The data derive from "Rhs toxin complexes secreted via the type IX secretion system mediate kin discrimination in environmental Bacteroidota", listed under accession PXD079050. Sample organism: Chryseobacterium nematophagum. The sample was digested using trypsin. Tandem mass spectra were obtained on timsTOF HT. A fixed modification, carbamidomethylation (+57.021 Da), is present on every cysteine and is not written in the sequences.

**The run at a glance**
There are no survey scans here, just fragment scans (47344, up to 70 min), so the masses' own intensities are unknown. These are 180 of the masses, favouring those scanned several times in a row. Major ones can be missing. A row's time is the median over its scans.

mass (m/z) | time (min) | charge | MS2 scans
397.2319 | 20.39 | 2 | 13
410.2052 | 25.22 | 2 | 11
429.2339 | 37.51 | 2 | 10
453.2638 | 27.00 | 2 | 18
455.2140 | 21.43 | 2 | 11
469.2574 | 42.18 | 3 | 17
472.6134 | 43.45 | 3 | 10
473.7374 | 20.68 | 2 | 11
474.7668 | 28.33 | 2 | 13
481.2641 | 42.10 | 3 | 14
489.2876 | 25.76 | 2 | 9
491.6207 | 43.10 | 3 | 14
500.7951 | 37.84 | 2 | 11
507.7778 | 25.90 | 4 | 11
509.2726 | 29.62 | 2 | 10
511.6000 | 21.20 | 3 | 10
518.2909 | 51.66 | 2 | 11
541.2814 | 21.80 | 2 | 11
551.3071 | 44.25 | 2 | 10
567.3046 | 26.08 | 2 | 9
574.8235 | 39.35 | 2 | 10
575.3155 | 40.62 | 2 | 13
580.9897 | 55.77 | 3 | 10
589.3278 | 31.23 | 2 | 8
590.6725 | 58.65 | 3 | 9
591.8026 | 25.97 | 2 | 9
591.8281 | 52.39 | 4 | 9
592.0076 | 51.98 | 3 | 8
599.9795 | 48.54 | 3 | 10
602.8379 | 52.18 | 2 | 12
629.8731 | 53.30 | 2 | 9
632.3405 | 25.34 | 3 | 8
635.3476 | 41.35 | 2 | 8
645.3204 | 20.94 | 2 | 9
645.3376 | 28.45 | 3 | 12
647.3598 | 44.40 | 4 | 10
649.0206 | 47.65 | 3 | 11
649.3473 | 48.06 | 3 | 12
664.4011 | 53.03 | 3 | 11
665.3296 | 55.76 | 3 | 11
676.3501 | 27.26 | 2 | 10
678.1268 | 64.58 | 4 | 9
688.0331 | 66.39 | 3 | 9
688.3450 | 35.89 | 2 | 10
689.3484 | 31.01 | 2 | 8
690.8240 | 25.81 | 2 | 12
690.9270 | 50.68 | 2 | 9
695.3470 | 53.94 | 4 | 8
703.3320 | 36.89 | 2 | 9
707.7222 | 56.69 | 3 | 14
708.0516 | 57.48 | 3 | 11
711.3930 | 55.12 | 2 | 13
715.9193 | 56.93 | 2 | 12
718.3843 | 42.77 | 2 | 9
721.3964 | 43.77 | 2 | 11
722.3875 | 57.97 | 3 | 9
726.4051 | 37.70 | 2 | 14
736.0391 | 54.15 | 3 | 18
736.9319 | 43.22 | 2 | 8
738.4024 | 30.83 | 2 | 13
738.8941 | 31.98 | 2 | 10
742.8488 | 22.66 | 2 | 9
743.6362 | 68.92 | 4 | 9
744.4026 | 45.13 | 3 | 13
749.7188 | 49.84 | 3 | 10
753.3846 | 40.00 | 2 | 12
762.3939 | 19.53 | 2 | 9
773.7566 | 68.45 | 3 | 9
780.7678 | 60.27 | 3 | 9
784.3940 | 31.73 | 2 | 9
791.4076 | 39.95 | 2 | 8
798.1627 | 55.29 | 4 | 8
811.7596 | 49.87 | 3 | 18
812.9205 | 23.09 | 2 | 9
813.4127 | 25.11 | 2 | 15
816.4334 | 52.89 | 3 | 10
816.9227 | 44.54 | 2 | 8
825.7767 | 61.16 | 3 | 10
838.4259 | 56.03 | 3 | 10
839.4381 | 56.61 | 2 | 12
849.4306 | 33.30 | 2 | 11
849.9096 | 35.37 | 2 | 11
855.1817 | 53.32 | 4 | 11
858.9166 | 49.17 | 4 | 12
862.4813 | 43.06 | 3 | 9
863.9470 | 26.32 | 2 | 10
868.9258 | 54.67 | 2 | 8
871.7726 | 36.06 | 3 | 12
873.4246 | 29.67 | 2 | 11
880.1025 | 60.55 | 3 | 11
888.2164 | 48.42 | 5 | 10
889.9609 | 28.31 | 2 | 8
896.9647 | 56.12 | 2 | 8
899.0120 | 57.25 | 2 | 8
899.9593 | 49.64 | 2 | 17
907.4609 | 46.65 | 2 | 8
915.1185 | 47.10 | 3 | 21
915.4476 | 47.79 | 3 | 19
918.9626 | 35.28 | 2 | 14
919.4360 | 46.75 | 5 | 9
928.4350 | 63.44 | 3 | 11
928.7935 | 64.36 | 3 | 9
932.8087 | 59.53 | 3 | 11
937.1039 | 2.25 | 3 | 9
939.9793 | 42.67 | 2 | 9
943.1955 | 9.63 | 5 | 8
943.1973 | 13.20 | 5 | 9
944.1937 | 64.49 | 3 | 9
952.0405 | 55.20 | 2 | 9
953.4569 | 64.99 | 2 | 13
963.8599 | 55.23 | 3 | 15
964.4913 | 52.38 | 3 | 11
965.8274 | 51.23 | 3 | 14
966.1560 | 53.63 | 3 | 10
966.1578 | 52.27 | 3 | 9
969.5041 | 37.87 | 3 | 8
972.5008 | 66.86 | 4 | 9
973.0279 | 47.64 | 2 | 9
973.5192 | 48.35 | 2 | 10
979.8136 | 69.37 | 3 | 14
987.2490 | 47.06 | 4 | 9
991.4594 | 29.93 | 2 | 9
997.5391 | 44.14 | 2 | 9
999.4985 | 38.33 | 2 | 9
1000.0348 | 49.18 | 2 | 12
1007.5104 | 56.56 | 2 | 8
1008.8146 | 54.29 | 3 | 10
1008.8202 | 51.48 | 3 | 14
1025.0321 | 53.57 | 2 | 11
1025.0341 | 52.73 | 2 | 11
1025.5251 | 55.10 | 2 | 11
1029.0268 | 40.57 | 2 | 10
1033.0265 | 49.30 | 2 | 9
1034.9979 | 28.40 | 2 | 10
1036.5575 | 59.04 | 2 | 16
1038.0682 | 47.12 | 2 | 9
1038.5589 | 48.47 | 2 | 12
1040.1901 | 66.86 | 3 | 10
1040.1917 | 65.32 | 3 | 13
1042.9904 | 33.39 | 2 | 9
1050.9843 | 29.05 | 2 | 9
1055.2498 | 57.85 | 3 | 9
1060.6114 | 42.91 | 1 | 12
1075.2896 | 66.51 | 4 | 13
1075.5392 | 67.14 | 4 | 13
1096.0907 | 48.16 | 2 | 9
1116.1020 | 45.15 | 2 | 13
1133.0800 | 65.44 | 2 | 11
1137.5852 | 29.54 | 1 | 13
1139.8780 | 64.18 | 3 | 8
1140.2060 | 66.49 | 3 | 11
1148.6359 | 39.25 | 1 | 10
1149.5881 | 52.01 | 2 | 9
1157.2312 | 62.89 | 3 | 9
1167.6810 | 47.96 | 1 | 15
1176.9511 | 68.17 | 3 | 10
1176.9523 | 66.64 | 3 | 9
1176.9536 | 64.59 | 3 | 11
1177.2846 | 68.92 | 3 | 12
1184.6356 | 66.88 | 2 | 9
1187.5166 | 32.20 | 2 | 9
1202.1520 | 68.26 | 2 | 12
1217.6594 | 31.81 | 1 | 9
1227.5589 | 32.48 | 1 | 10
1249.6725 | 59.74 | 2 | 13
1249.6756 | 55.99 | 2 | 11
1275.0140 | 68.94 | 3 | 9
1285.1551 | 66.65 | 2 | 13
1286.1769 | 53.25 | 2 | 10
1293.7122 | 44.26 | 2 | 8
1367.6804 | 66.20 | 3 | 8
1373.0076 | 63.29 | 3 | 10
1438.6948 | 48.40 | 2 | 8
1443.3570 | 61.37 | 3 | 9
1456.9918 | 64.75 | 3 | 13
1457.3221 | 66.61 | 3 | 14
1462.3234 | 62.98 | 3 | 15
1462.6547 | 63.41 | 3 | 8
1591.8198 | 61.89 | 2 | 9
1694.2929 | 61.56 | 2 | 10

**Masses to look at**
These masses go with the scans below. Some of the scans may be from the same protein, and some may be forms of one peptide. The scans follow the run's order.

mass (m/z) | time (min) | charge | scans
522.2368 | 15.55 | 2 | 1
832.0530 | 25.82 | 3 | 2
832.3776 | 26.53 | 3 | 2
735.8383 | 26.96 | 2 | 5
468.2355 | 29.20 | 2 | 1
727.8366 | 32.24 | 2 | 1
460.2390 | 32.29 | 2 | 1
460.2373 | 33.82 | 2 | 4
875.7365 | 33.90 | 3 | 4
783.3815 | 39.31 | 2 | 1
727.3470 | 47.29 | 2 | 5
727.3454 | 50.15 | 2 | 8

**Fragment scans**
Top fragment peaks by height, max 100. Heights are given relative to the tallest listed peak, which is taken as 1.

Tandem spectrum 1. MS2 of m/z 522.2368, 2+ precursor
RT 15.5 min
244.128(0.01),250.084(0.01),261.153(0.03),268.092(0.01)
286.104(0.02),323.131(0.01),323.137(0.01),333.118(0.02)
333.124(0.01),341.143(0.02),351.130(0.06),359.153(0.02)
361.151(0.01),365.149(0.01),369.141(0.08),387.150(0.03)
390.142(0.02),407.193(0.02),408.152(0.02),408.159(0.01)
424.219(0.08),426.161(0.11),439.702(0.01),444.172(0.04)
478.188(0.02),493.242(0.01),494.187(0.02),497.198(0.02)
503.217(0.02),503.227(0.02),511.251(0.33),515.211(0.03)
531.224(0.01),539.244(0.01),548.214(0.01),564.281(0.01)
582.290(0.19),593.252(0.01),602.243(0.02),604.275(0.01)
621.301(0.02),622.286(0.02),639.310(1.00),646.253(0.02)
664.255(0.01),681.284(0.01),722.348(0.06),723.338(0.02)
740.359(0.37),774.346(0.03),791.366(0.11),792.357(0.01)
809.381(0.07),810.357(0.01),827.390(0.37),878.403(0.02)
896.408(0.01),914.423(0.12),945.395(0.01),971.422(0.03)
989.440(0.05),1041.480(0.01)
Candidates, best first: {"ESSTGASYNK": "almost certain"}
From: T9SS C-terminal target domain-containing protein (D1632_04965, A0A3M7LFJ5)
Explained peaks: 261.153 is y2 +NK, 424.219 is y3 +Y, 511.251 is y4 +S, 582.290 is y5 +A, 639.310 is y6 +G, 740.359 is y7 +T, 827.390 is y8 +S, 914.423 is y9 +S, 244.128 is y2-NH3, 407.193 is y3-NH3, 493.242 is y4-H2O, 564.281 is y5-H2O, 621.301 is y6-H2O, 622.286 is y6-NH3, 722.348 is y7-H2O, 723.338 is y7-NH3, 809.381 is y8-H2O, 810.357 is y8-NH3, 896.408 is y9-H2O, 286.104 is b3-H2O, 387.150 is b4-H2O, 444.172 is b5-H2O, 515.211 is b6-H2O, 602.243 is b7-H2O, 365.149 is int. SYN

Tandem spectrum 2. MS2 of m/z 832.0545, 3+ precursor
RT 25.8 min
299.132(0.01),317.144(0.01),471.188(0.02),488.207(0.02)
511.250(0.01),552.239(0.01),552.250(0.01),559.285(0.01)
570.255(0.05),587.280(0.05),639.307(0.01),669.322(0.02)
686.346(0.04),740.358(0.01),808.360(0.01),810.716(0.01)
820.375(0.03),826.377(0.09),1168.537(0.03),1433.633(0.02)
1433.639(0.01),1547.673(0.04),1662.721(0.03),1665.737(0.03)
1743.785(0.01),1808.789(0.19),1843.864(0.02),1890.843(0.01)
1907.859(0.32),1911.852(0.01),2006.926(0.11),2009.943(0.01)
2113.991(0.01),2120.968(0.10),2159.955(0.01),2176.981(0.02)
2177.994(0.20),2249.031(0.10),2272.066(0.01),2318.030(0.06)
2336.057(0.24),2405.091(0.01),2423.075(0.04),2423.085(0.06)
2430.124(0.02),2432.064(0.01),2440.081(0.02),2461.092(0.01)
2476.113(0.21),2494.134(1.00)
Compared with scan 1, the neutral mass is about 1450.68 Da heavier. Shared peaks include that scan's y4, y6 and y7.
Candidates, best first: {"ASSAGNVVFNNSM[Oxidation]RESSTGASYNK": "almost certain"}
From: T9SS C-terminal target domain-containing protein (D1632_04965, A0A3M7LFJ5)
Explained peaks: 511.250 is y4, 639.307 is y6 +GA, 740.358 is y7 +T, 1433.633 is y13, 1547.673 is y14 +N, 1808.789 is y16 +FN, 1907.859 is y17 +V, 2006.926 is y18 +V, 2120.968 is y19 +N, 2177.994 is y20 +G, 2249.031 is y21 +A, 2336.057 is y22 +S, 1168.537 is y22++, 2423.085 is y23 +S, 317.144 is b4, 488.207 is b6 +GN, 587.280 is b7 +V, 686.346 is b8 +V, 1843.864 is y17-CH4SO, 1890.843 is y17-NH3, 2113.991 is y20-CH4SO, 2159.955 is y20-H2O, 2272.066 is y22-CH4SO, 2318.030 is y22-H2O, 2405.091 is y23-H2O, 299.132 is b4-H2O, 471.188 is b6-NH3, 570.255 is b7-NH3, 669.322 is b8-NH3, 559.285 is a7, 810.716 is parent-CH4SO+++, 826.377 is parent-NH3+++, 2494.134 is parent

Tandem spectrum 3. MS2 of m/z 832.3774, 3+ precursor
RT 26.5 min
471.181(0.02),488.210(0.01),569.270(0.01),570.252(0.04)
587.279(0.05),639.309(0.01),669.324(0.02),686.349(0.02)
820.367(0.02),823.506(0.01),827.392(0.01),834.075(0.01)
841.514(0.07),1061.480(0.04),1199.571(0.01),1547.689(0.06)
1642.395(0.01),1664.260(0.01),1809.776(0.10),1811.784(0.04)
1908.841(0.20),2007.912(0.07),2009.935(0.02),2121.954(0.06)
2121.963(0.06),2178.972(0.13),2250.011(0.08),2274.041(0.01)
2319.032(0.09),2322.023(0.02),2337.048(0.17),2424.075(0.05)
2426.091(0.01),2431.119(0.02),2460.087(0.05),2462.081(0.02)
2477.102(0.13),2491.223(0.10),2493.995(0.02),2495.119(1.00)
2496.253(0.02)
Compared with scan 2, this peptide measures about 0.97 Da heavier. The peaks in common include scan 2's b6, b7, b8, y6 and y14. Shifted by that mass: that scan's y16 to 1809.776, y17 to 1908.841, y18 to 2007.912, y19 to 2121.954, y20 to 2178.972.
Candidates, best first: {"ASSAGNVVFN[Deamidated]NSM[Oxidation]RESSTGASYNK": "highly likely", "ASSAGNVVFNN[Deamidated]SM[Oxidation]RESSTGASYNK": "less likely"}
From: T9SS C-terminal target domain-containing protein (D1632_04965, A0A3M7LFJ5)
Explained peaks, assuming the first: 639.309 is y6, 827.392 is y8 +ST, 1199.571 is y11 +RES, 1547.689 is y14 +NSM[Oxidation], 1809.776 is y16 +FN[Deamidated], 1908.841 is y17 +V, 2007.912 is y18 +V, 2121.954 is y19 +N, 1061.480 is y19++, 2178.972 is y20 +G, 2250.011 is y21 +A, 2337.048 is y22 +S, 2424.075 is y23 +S, 488.210 is b6, 587.279 is b7 +V, 686.349 is b8 +V, 2319.032 is y22-H2O, 471.181 is b6-NH3, 569.270 is b7-H2O, 570.252 is b7-NH3, 669.324 is b8-NH3, 2495.119 is parent

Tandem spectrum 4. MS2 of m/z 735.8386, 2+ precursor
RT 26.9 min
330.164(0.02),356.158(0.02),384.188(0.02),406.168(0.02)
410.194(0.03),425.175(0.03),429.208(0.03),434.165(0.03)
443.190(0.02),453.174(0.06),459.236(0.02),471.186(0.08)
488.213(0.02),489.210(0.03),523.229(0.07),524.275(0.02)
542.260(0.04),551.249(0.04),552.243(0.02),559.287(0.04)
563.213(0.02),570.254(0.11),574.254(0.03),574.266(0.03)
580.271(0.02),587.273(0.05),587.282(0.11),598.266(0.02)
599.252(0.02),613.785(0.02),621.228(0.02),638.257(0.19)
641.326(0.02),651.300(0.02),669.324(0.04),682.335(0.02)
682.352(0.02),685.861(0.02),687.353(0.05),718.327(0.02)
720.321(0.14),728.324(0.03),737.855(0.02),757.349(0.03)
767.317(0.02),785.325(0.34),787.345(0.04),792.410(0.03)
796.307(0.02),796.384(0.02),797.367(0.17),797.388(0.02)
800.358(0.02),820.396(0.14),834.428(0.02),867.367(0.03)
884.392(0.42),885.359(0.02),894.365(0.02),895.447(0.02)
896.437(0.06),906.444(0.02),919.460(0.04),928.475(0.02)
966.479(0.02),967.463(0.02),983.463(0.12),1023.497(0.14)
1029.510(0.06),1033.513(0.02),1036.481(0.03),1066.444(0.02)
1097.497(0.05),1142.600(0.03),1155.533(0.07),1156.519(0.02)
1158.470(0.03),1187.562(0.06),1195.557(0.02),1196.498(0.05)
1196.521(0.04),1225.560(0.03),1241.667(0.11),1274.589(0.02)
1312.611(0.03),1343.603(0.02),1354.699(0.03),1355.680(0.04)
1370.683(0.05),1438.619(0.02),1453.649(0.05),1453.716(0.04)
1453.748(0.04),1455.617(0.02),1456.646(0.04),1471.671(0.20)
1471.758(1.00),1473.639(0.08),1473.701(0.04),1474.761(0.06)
Compared with scan 3, the neutral mass is about 1024.45 Da lighter. The peaks in common include that scan's b6 and b7. Moved by the same mass: scan 3's y14 to 523.229 (y4 here), y16 to 785.325 (y6 here), y17 to 884.392 (y7 here), y18 to 983.463 (y8 here), y19 to 1097.497 (y9 here).
Candidates, best first: {"ASSAGNVVFN[Deamidated]NSM[Oxidation]R": "highly likely"}
From: T9SS C-terminal target domain-containing protein (D1632_04965, A0A3M7LFJ5)
Explained peaks: 523.229 is y4, 638.257 is y5 +N[Deamidated], 785.325 is y6 +F, 884.392 is y7 +V, 983.463 is y8 +V, 1097.497 is y9 +N, 1225.560 is y11 +AG, 1312.611 is y12 +S, 488.213 is b6, 587.282 is b7 +V, 574.254 is y5-CH4SO, 621.228 is y5-NH3, 767.317 is y6-H2O, 820.396 is y7-CH4SO, 867.367 is y7-NH3, 919.460 is y8-CH4SO, 1033.513 is y9-CH4SO, 356.158 is b5-H2O, 471.186 is b6-NH3, 570.254 is b7-NH3, 669.324 is b8-NH3, 559.287 is a7

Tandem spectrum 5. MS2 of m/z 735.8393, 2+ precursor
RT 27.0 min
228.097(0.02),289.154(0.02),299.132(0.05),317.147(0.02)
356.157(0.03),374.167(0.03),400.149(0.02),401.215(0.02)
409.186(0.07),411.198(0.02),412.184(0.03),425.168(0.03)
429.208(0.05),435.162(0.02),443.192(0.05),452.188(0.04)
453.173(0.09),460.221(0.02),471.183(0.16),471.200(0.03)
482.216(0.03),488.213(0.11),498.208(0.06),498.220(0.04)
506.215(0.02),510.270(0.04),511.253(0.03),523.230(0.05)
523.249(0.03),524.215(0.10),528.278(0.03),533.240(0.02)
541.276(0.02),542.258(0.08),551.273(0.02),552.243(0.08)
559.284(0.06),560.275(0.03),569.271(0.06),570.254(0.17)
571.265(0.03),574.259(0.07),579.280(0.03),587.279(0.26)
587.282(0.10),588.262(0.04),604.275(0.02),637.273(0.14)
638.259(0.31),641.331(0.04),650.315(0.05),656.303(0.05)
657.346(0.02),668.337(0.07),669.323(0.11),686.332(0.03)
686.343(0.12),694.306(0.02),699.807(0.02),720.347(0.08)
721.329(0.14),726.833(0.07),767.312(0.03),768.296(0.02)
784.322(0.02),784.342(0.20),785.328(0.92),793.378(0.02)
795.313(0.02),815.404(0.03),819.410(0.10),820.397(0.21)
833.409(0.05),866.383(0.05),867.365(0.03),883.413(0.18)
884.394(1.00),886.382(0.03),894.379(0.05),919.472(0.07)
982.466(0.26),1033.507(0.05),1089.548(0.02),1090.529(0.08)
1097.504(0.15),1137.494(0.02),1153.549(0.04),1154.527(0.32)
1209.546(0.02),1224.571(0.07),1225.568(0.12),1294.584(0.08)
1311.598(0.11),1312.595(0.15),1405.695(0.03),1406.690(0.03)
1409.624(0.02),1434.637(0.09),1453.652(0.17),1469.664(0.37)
Same precursor as scan 4 and at about the same time. A modification may sit on another residue here, which would move the fragments between the two sites. Shared peaks include scan 4's b6, b7, y5, y6, y7, y9, y11 and y12.
Candidates, best first: {"ASSAGNVVFNN[Deamidated]SM[Oxidation]R": "more likely than not", "ASSAGNVVFN[Deamidated]NSM[Oxidation]R": "less likely"}
From: T9SS C-terminal target domain-containing protein (D1632_04965, A0A3M7LFJ5)
Explained peaks, assuming the first: 409.186 is y3 +SM[Oxidation]R, 524.215 is y4 +N[Deamidated], 638.259 is y5 +N, 785.328 is y6 +F, 884.394 is y7 +V, 1097.504 is y9 +NV, 1154.527 is y10 +G, 1225.568 is y11 +A, 1312.595 is y12 +S, 317.147 is b4, 374.167 is b5 +G, 488.213 is b6 +N, 587.279 is b7 +V, 686.343 is b8 +V, 833.409 is b9 +F, 574.259 is y5-CH4SO, 721.329 is y6-CH4SO, 767.312 is y6-H2O, 768.296 is y6-NH3, 820.397 is y7-CH4SO, 866.383 is y7-H2O, 867.365 is y7-NH3, 1033.507 is y9-CH4SO, 1090.529 is y10-CH4SO, 1137.494 is y10-NH3, 604.275 is y11-H2O++, 1294.584 is y12-H2O, 228.097 is b3-H2O, 299.132 is b4-H2O, 356.157 is b5-H2O, 471.183 is b6-NH3, 569.271 is b7-H2O, 570.254 is b7-NH3, 668.337 is b8-H2O, 669.323 is b8-NH3, 815.404 is b9-H2O, 559.284 is a7, 726.833 is parent-H2O++

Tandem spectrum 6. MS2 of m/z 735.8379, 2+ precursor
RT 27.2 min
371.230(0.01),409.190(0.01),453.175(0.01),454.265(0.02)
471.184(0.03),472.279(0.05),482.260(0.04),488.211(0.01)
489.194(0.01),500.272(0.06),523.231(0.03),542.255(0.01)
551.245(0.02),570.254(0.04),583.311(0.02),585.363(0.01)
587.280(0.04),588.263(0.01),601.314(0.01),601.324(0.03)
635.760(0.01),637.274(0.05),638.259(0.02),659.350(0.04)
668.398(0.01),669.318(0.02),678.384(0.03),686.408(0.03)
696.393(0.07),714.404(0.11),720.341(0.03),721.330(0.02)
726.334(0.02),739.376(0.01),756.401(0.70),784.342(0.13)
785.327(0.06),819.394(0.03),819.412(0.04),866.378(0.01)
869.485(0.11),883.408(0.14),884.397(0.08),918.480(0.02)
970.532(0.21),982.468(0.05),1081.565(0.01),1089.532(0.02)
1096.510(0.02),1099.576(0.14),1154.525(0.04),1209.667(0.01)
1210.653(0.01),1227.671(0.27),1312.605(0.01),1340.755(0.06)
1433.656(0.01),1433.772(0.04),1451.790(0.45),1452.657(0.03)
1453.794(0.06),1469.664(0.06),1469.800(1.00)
Compared with scan 3, this peptide measures about 1024.45 Da lighter. Moved by the same mass: that scan's y14 to 523.231 (y4 here), y20 to 1154.525 (y10 here), y22 to 1312.605 (y12 here).
Candidates, best first: {"ASSAGN[Deamidated]VVFNNSM[Oxidation]R": "more likely than not"}
From: T9SS C-terminal target domain-containing protein (D1632_04965, A0A3M7LFJ5), if the peptide is right
Explained peaks: 409.190 is y3 +SM[Oxidation]R, 523.231 is y4 +N, 637.274 is y5 +N, 784.342 is y6 +F, 883.408 is y7 +V, 982.468 is y8 +V, 1154.525 is y10 +GN[Deamidated], 1312.605 is y12 +SA, 489.194 is b6, 588.263 is b7 +V, 720.341 is y6-CH4SO, 819.412 is y7-CH4SO, 866.378 is y7-NH3, 918.480 is y8-CH4SO, 471.184 is b6-H2O, 570.254 is b7-H2O, 669.318 is b8-H2O

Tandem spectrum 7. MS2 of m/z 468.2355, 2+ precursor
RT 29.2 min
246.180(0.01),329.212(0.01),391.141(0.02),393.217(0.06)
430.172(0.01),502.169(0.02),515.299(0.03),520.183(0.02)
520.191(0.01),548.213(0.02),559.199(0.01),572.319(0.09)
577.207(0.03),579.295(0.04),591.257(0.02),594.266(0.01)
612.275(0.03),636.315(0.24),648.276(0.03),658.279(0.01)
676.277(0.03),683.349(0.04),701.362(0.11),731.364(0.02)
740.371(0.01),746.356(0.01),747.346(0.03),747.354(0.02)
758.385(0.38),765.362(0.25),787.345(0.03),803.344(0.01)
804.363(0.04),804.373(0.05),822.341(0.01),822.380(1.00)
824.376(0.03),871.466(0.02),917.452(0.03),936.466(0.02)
Candidates, best first: {"IGQ[Deamidated]GWM[Oxidation]VK": "almost certain"}
From: T9SS C-terminal target domain-containing protein (D1632_04965, A0A3M7LFJ5)
Explained peaks: 246.180 is y2 +VK, 393.217 is y3 +M[Oxidation], 579.295 is y4 +W, 636.315 is y5 +G, 765.362 is y6 +Q[Deamidated], 822.380 is y7 +G, 515.299 is y4-CH4SO, 572.319 is y5-CH4SO, 701.362 is y6-CH4SO, 758.385 is y7-CH4SO, 391.141 is int. GWM[Oxidation], 430.172 is int. GQ[Deamidated]GW, 520.183 is int. Q[Deamidated]GWM[Oxidation]

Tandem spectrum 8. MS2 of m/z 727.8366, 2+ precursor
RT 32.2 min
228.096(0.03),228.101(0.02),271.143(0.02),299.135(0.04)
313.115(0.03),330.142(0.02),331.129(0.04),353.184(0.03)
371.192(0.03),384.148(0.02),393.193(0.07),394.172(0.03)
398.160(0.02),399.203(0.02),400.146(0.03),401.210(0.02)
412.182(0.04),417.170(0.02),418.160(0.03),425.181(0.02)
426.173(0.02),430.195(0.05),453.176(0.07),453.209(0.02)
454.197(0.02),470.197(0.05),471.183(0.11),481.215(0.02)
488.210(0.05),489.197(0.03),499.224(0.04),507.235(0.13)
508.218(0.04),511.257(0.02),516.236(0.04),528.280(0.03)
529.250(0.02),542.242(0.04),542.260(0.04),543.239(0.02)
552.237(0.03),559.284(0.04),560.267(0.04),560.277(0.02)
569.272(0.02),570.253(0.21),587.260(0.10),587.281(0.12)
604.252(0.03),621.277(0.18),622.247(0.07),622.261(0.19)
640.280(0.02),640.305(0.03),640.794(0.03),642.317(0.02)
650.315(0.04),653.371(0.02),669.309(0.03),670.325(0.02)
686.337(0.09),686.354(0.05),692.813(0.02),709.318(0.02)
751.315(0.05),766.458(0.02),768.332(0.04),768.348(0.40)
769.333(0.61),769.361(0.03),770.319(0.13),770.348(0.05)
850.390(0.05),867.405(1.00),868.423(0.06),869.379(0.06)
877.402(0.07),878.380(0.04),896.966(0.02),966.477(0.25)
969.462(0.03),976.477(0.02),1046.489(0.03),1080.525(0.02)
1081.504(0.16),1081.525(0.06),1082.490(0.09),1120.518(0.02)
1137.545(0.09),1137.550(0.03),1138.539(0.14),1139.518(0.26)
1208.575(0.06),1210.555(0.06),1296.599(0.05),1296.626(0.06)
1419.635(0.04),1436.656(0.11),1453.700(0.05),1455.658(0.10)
Candidates, best first: {"ASSAGNVVFNNSMR isolated at M+1": "more likely than not", "ASSAGN[Deamidated]VVFNNSMR": "less likely"}
From: T9SS C-terminal target domain-containing protein (D1632_04965, A0A3M7LFJ5)
Explained peaks, assuming the first: 393.193 is y3 +SMR, 507.235 is y4 +N, 621.277 is y5 +N, 768.348 is y6 +F, 867.405 is y7 +V, 966.477 is y8 +V, 1080.525 is y9 +N, 1137.545 is y10 +G, 569.272 is y10++, 1208.575 is y11 +A, 488.210 is b6, 587.281 is b7 +V, 686.354 is b8 +V, 604.252 is y5-NH3, 751.315 is y6-NH3, 850.390 is y7-NH3, 1120.518 is y10-NH3, 560.267 is y10-H2O++, 228.096 is b3-H2O, 299.135 is b4-H2O, 470.197 is b6-H2O, 471.183 is b6-NH3, 570.253 is b7-NH3, 669.309 is b8-NH3, 559.284 is a7, 330.142 is int. SAGN, 1081.525 is y9 13C, 1138.539 is y10 13C

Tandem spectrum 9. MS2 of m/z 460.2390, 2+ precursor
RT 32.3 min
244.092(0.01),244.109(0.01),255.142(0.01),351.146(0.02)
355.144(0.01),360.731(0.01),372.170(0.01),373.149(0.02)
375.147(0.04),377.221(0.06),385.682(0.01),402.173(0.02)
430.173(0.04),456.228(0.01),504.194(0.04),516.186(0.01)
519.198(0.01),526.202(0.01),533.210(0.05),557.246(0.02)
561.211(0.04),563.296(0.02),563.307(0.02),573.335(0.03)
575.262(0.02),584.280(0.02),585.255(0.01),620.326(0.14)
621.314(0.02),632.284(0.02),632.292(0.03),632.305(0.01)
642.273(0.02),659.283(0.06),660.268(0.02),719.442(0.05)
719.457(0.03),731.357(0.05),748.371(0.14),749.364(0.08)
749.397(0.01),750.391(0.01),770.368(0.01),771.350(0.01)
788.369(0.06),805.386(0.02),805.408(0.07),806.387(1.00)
Compared with scan 7, this peptide measures about 15.99 Da lighter. Moved by the same mass: scan 7's y3 to 377.221, y4 to 563.296, y5 to 620.326, y6 to 749.364, y7 to 806.387.
Candidates, best first: {"IGQ[Deamidated]GWMVK": "almost certain"}
From: T9SS C-terminal target domain-containing protein (D1632_04965, A0A3M7LFJ5)
Explained peaks: 377.221 is y3 +MVK, 563.296 is y4 +W, 620.326 is y5 +G, 749.364 is y6 +Q[Deamidated], 806.387 is y7 +G, 244.092 is int. GQ[Deamidated]G, 244.109 is int. GW, 373.149 is int. Q[Deamidated]GW, 375.147 is int. GWM, 430.173 is int. GQ[Deamidated]GW, 504.194 is int. Q[Deamidated]GWM

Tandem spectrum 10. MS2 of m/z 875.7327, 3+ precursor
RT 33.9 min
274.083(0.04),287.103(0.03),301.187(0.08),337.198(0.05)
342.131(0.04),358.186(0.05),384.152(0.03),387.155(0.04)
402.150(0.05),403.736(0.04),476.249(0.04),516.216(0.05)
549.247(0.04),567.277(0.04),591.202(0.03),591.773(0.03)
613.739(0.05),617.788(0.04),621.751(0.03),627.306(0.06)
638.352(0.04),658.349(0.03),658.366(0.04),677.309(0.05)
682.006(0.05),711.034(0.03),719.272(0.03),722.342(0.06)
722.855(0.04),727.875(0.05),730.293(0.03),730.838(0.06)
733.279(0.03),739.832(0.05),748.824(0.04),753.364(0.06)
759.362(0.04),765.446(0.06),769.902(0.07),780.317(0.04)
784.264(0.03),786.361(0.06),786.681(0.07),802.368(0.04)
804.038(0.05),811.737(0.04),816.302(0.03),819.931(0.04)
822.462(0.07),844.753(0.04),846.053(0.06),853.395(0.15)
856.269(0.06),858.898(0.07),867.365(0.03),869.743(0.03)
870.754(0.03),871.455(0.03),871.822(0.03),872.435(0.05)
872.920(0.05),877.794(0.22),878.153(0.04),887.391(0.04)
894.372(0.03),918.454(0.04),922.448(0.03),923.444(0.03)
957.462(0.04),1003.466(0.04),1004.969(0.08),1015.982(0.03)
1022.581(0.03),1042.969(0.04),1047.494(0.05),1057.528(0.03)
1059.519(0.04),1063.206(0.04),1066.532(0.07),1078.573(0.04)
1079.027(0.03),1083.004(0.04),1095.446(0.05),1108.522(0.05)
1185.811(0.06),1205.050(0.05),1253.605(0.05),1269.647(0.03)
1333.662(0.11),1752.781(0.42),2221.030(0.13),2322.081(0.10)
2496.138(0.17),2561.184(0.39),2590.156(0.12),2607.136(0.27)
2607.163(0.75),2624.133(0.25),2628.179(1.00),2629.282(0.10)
Candidates, best first: {"ESSTGASYN[Deamidated]KM[Oxidation]SLADDEGKYWLR": "about even"}
From: T9SS C-terminal target domain-containing protein (D1632_04965, A0A3M7LFJ5), if the peptide is right
Explained peaks: 765.446 is y5, 822.462 is y6 +G, 476.249 is y7++ +E, 1066.532 is y8 +D, 1003.466 is y16++, 2221.030 is y19 +GAS, 2322.081 is y20 +T, 1205.050 is y21++ +S, 2496.138 is y22 +S, 780.317 is b15++, 617.788 is y10-H2O++, 387.155 is b4-H2O, 621.751 is b12-H2O++, 869.743 is parent-H2O+++

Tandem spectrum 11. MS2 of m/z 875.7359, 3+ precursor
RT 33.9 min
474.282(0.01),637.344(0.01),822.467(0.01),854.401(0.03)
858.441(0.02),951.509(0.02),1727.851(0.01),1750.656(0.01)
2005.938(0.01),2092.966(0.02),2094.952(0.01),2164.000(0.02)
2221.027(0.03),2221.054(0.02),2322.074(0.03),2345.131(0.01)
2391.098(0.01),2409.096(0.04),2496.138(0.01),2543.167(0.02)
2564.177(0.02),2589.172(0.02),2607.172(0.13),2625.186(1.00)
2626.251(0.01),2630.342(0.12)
Against scan 1, this peptide measures about 1581.73 Da heavier. Shifted by that mass: that scan's y3 to 2005.938 (y16 here), y4 to 2092.966 (y17 here), y5 to 2164.000 (y18 here), y6 to 2221.027 (y19 here), y7 to 2322.074 (y20 here).
Candidates, best first: {"ESSTGASYN[Deamidated]KM[Oxidation]SLADDEGKYWLR": "highly likely"}
From: T9SS C-terminal target domain-containing protein (D1632_04965, A0A3M7LFJ5)
Explained peaks: 474.282 is y3 +WLR, 637.344 is y4 +Y, 822.467 is y6 +GK, 951.509 is y7 +E, 1727.851 is y14, 2005.938 is y16 +YN[Deamidated], 2092.966 is y17 +S, 2164.000 is y18 +A, 2221.027 is y19 +G, 2322.074 is y20 +T, 2409.096 is y21 +S, 2496.138 is y22 +S, 2391.098 is y21-H2O, 854.401 is parent-CH4SO+++, 2625.186 is parent

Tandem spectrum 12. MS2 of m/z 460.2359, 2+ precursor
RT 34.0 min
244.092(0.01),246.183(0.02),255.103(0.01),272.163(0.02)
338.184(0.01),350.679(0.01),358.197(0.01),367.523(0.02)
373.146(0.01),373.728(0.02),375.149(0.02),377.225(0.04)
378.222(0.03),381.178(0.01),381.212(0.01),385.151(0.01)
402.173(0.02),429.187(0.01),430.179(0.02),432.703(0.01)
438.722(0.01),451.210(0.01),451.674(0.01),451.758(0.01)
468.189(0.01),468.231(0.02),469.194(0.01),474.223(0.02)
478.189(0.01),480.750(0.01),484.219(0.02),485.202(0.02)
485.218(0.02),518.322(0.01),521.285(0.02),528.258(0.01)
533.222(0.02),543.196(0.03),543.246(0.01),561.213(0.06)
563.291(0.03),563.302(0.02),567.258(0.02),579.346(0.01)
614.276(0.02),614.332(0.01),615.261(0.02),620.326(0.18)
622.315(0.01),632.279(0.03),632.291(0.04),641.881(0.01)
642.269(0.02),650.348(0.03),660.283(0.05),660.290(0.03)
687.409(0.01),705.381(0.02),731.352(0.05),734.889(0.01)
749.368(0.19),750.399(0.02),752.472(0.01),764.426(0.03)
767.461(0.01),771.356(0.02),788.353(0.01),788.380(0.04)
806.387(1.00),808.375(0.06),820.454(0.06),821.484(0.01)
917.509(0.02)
The same precursor as scan 9, but 2 min later. Recurring here: that scan's y3, y4, y5, y6 and y7.
Candidates, best first: {"IGQ[Deamidated]GWMVK": "almost certain"}
From: T9SS C-terminal target domain-containing protein (D1632_04965, A0A3M7LFJ5)
Explained peaks: 246.183 is y2 +VK, 377.225 is y3 +M, 563.302 is y4 +W, 620.326 is y5 +G, 749.368 is y6 +Q[Deamidated], 806.387 is y7 +G, 543.246 is b5, 272.163 is a3, 244.092 is int. GQ[Deamidated]G, 375.149 is int. GWM

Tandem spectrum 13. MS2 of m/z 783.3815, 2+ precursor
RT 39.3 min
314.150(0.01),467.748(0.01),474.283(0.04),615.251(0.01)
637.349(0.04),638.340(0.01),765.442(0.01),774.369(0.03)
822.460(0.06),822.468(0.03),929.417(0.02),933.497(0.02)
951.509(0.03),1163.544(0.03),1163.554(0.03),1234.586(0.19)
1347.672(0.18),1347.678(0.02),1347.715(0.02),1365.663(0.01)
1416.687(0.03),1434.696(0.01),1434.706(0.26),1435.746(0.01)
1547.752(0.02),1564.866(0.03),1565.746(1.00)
Candidates, best first: {"MSLADD[Dehydrated]EGKYWLR": "about even", "MSLAD[Dehydrated]DEGKYWLR": "about even"}
From: T9SS C-terminal target domain-containing protein (D1632_04965, A0A3M7LFJ5)
Explained peaks, assuming the first: 474.283 is y3 +WLR, 637.349 is y4 +Y, 765.442 is y5 +K, 822.460 is y6 +G, 951.509 is y7 +E, 1163.544 is y9 +DD[Dehydrated], 1234.586 is y10 +A, 1347.672 is y11 +L, 1434.706 is y12 +S, 615.251 is b6, 929.417 is b9 +EGK, 933.497 is y7-H2O, 467.748 is y7-NH3++, 1416.687 is y12-H2O, 314.150 is b3-H2O, 774.369 is parent-H2O++, 1565.746 is parent

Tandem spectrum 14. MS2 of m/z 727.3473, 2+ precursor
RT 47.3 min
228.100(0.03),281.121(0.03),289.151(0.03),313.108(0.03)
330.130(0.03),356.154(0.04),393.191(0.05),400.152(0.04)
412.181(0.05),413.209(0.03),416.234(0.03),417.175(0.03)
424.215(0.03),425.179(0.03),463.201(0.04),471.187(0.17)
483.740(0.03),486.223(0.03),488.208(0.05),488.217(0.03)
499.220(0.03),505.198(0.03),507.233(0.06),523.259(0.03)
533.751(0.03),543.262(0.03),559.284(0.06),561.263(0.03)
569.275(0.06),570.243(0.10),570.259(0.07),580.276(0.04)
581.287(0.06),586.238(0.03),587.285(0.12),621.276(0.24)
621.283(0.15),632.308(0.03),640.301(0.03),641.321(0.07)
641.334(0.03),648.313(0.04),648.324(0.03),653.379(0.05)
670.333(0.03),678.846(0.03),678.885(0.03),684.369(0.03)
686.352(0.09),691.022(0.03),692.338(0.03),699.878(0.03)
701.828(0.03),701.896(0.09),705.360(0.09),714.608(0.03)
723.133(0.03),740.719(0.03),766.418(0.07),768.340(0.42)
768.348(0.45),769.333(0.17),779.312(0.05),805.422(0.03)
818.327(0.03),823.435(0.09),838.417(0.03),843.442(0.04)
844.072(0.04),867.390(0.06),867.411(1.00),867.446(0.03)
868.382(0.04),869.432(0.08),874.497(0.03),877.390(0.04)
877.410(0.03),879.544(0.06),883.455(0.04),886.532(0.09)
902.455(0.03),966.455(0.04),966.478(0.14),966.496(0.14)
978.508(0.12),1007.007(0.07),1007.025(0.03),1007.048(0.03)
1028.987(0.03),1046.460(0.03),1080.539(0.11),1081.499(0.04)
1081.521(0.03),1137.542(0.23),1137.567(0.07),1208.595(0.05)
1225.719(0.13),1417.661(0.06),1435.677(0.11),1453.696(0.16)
Compared with scan 4, the neutral mass is about 16.98 Da lighter. Recurring here: scan 4's b6 and b7. Moved by the same mass: that scan's y5 to 621.276, y6 to 768.348, y7 to 867.411, y8 to 966.478, y9 to 1080.539.
Candidates, best first: {"ASSAGNVVFNNSMR": "almost certain"}
From: T9SS C-terminal target domain-containing protein (D1632_04965, A0A3M7LFJ5)
Explained peaks: 393.191 is y3 +SMR, 507.233 is y4 +N, 621.276 is y5 +N, 768.348 is y6 +F, 867.411 is y7 +V, 966.478 is y8 +V, 483.740 is y8++, 1080.539 is y9 +N, 1137.542 is y10 +G, 569.275 is y10++, 1208.595 is y11 +A, 648.313 is y12++ +S, 488.208 is b6, 587.285 is b7 +V, 686.352 is b8 +V, 228.100 is b3-H2O, 356.154 is b5-H2O, 471.187 is b6-NH3, 570.259 is b7-NH3, 559.284 is a7

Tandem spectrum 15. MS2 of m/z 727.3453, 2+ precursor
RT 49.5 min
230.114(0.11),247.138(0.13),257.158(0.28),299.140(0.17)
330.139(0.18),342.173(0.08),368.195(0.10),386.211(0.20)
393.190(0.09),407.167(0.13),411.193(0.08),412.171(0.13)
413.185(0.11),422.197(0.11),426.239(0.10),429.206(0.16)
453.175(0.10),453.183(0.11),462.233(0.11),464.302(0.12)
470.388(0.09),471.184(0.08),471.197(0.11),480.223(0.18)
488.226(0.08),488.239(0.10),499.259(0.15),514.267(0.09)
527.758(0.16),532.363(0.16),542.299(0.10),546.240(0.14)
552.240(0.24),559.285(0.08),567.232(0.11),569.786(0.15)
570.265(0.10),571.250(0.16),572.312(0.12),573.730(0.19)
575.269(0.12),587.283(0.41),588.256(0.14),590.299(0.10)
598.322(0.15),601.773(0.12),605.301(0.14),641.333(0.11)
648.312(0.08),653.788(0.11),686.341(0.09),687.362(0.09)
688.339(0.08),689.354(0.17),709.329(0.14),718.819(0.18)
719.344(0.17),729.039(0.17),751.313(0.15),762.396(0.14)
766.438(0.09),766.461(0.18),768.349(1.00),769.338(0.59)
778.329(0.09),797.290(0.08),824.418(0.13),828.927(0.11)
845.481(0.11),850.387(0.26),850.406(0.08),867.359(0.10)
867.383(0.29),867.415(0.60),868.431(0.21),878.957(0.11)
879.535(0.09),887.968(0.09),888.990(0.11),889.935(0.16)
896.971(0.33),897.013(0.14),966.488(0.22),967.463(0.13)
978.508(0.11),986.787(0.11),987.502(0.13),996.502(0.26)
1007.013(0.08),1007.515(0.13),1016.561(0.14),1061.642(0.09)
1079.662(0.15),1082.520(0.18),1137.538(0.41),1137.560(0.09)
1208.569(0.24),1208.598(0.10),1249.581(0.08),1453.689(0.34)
The same precursor as scan 14, but 2 min later. The peaks in common include that scan's b8, y3, y6, y7, y8, y10, y11 and y12++.
Candidates, best first: {"ASSAGNVVFNNSMR": "almost certain"}
From: T9SS C-terminal target domain-containing protein (D1632_04965, A0A3M7LFJ5)
Explained peaks: 393.190 is y3 +SMR, 768.349 is y6 +FNN, 867.415 is y7 +V, 966.488 is y8 +V, 1137.538 is y10 +GN, 1208.598 is y11 +A, 648.312 is y12++ +S, 587.283 is b7, 686.341 is b8 +V, 751.313 is y6-NH3, 850.387 is y7-NH3, 299.140 is b4-H2O, 471.184 is b6-NH3, 559.285 is a7, 718.819 is parent-NH3++, 1453.689 is parent, 330.139 is int. SAGN

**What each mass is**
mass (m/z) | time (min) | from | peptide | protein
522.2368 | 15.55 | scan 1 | ESSTGASYNK | T9SS C-terminal target domain-containing protein (A0A3M7LFJ5)
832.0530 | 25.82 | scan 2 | ASSAGNVVFNNSM[Oxidation]RESSTGASYNK | T9SS C-terminal target domain-containing protein (A0A3M7LFJ5)
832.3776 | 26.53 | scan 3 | ASSAGNVVFN[Deamidated]NSM[Oxidation]RESSTGASYNK (site uncertain) | T9SS C-terminal target domain-containing protein (A0A3M7LFJ5)
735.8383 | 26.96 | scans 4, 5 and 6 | ASSAGNVVFN[Deamidated]NSM[Oxidation]R | T9SS C-terminal target domain-containing protein (A0A3M7LFJ5)
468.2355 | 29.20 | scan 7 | IGQ[Deamidated]GWM[Oxidation]VK | T9SS C-terminal target domain-containing protein (A0A3M7LFJ5)
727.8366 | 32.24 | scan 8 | ASSAGNVVFNNSMR isolated at M+1 (uncertain) | T9SS C-terminal target domain-containing protein (A0A3M7LFJ5)
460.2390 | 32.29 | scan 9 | IGQ[Deamidated]GWMVK | T9SS C-terminal target domain-containing protein (A0A3M7LFJ5)
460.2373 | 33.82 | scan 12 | IGQ[Deamidated]GWMVK | T9SS C-terminal target domain-containing protein (A0A3M7LFJ5)
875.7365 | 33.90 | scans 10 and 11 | ESSTGASYN[Deamidated]KM[Oxidation]SLADDEGKYWLR | T9SS C-terminal target domain-containing protein (A0A3M7LFJ5)
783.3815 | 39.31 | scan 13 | MSLADD[Dehydrated]EGKYWLR (site uncertain) | T9SS C-terminal target domain-containing protein (A0A3M7LFJ5)
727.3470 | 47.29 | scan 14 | ASSAGNVVFNNSMR | T9SS C-terminal target domain-containing protein (A0A3M7LFJ5)
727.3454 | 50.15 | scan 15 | ASSAGNVVFNNSMR | T9SS C-terminal target domain-containing protein (A0A3M7LFJ5)

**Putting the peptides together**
- Scans 1, 2, 3, 4, 5, 7, 8, 9, 11, 12, 13, 14 and 15: 6 peptides of T9SS C-terminal target domain-containing protein (D1632_04965, A0A3M7LFJ5). These scans cover residues 550-594 of its 806 residues. Scans 6 and 10 may belong here too.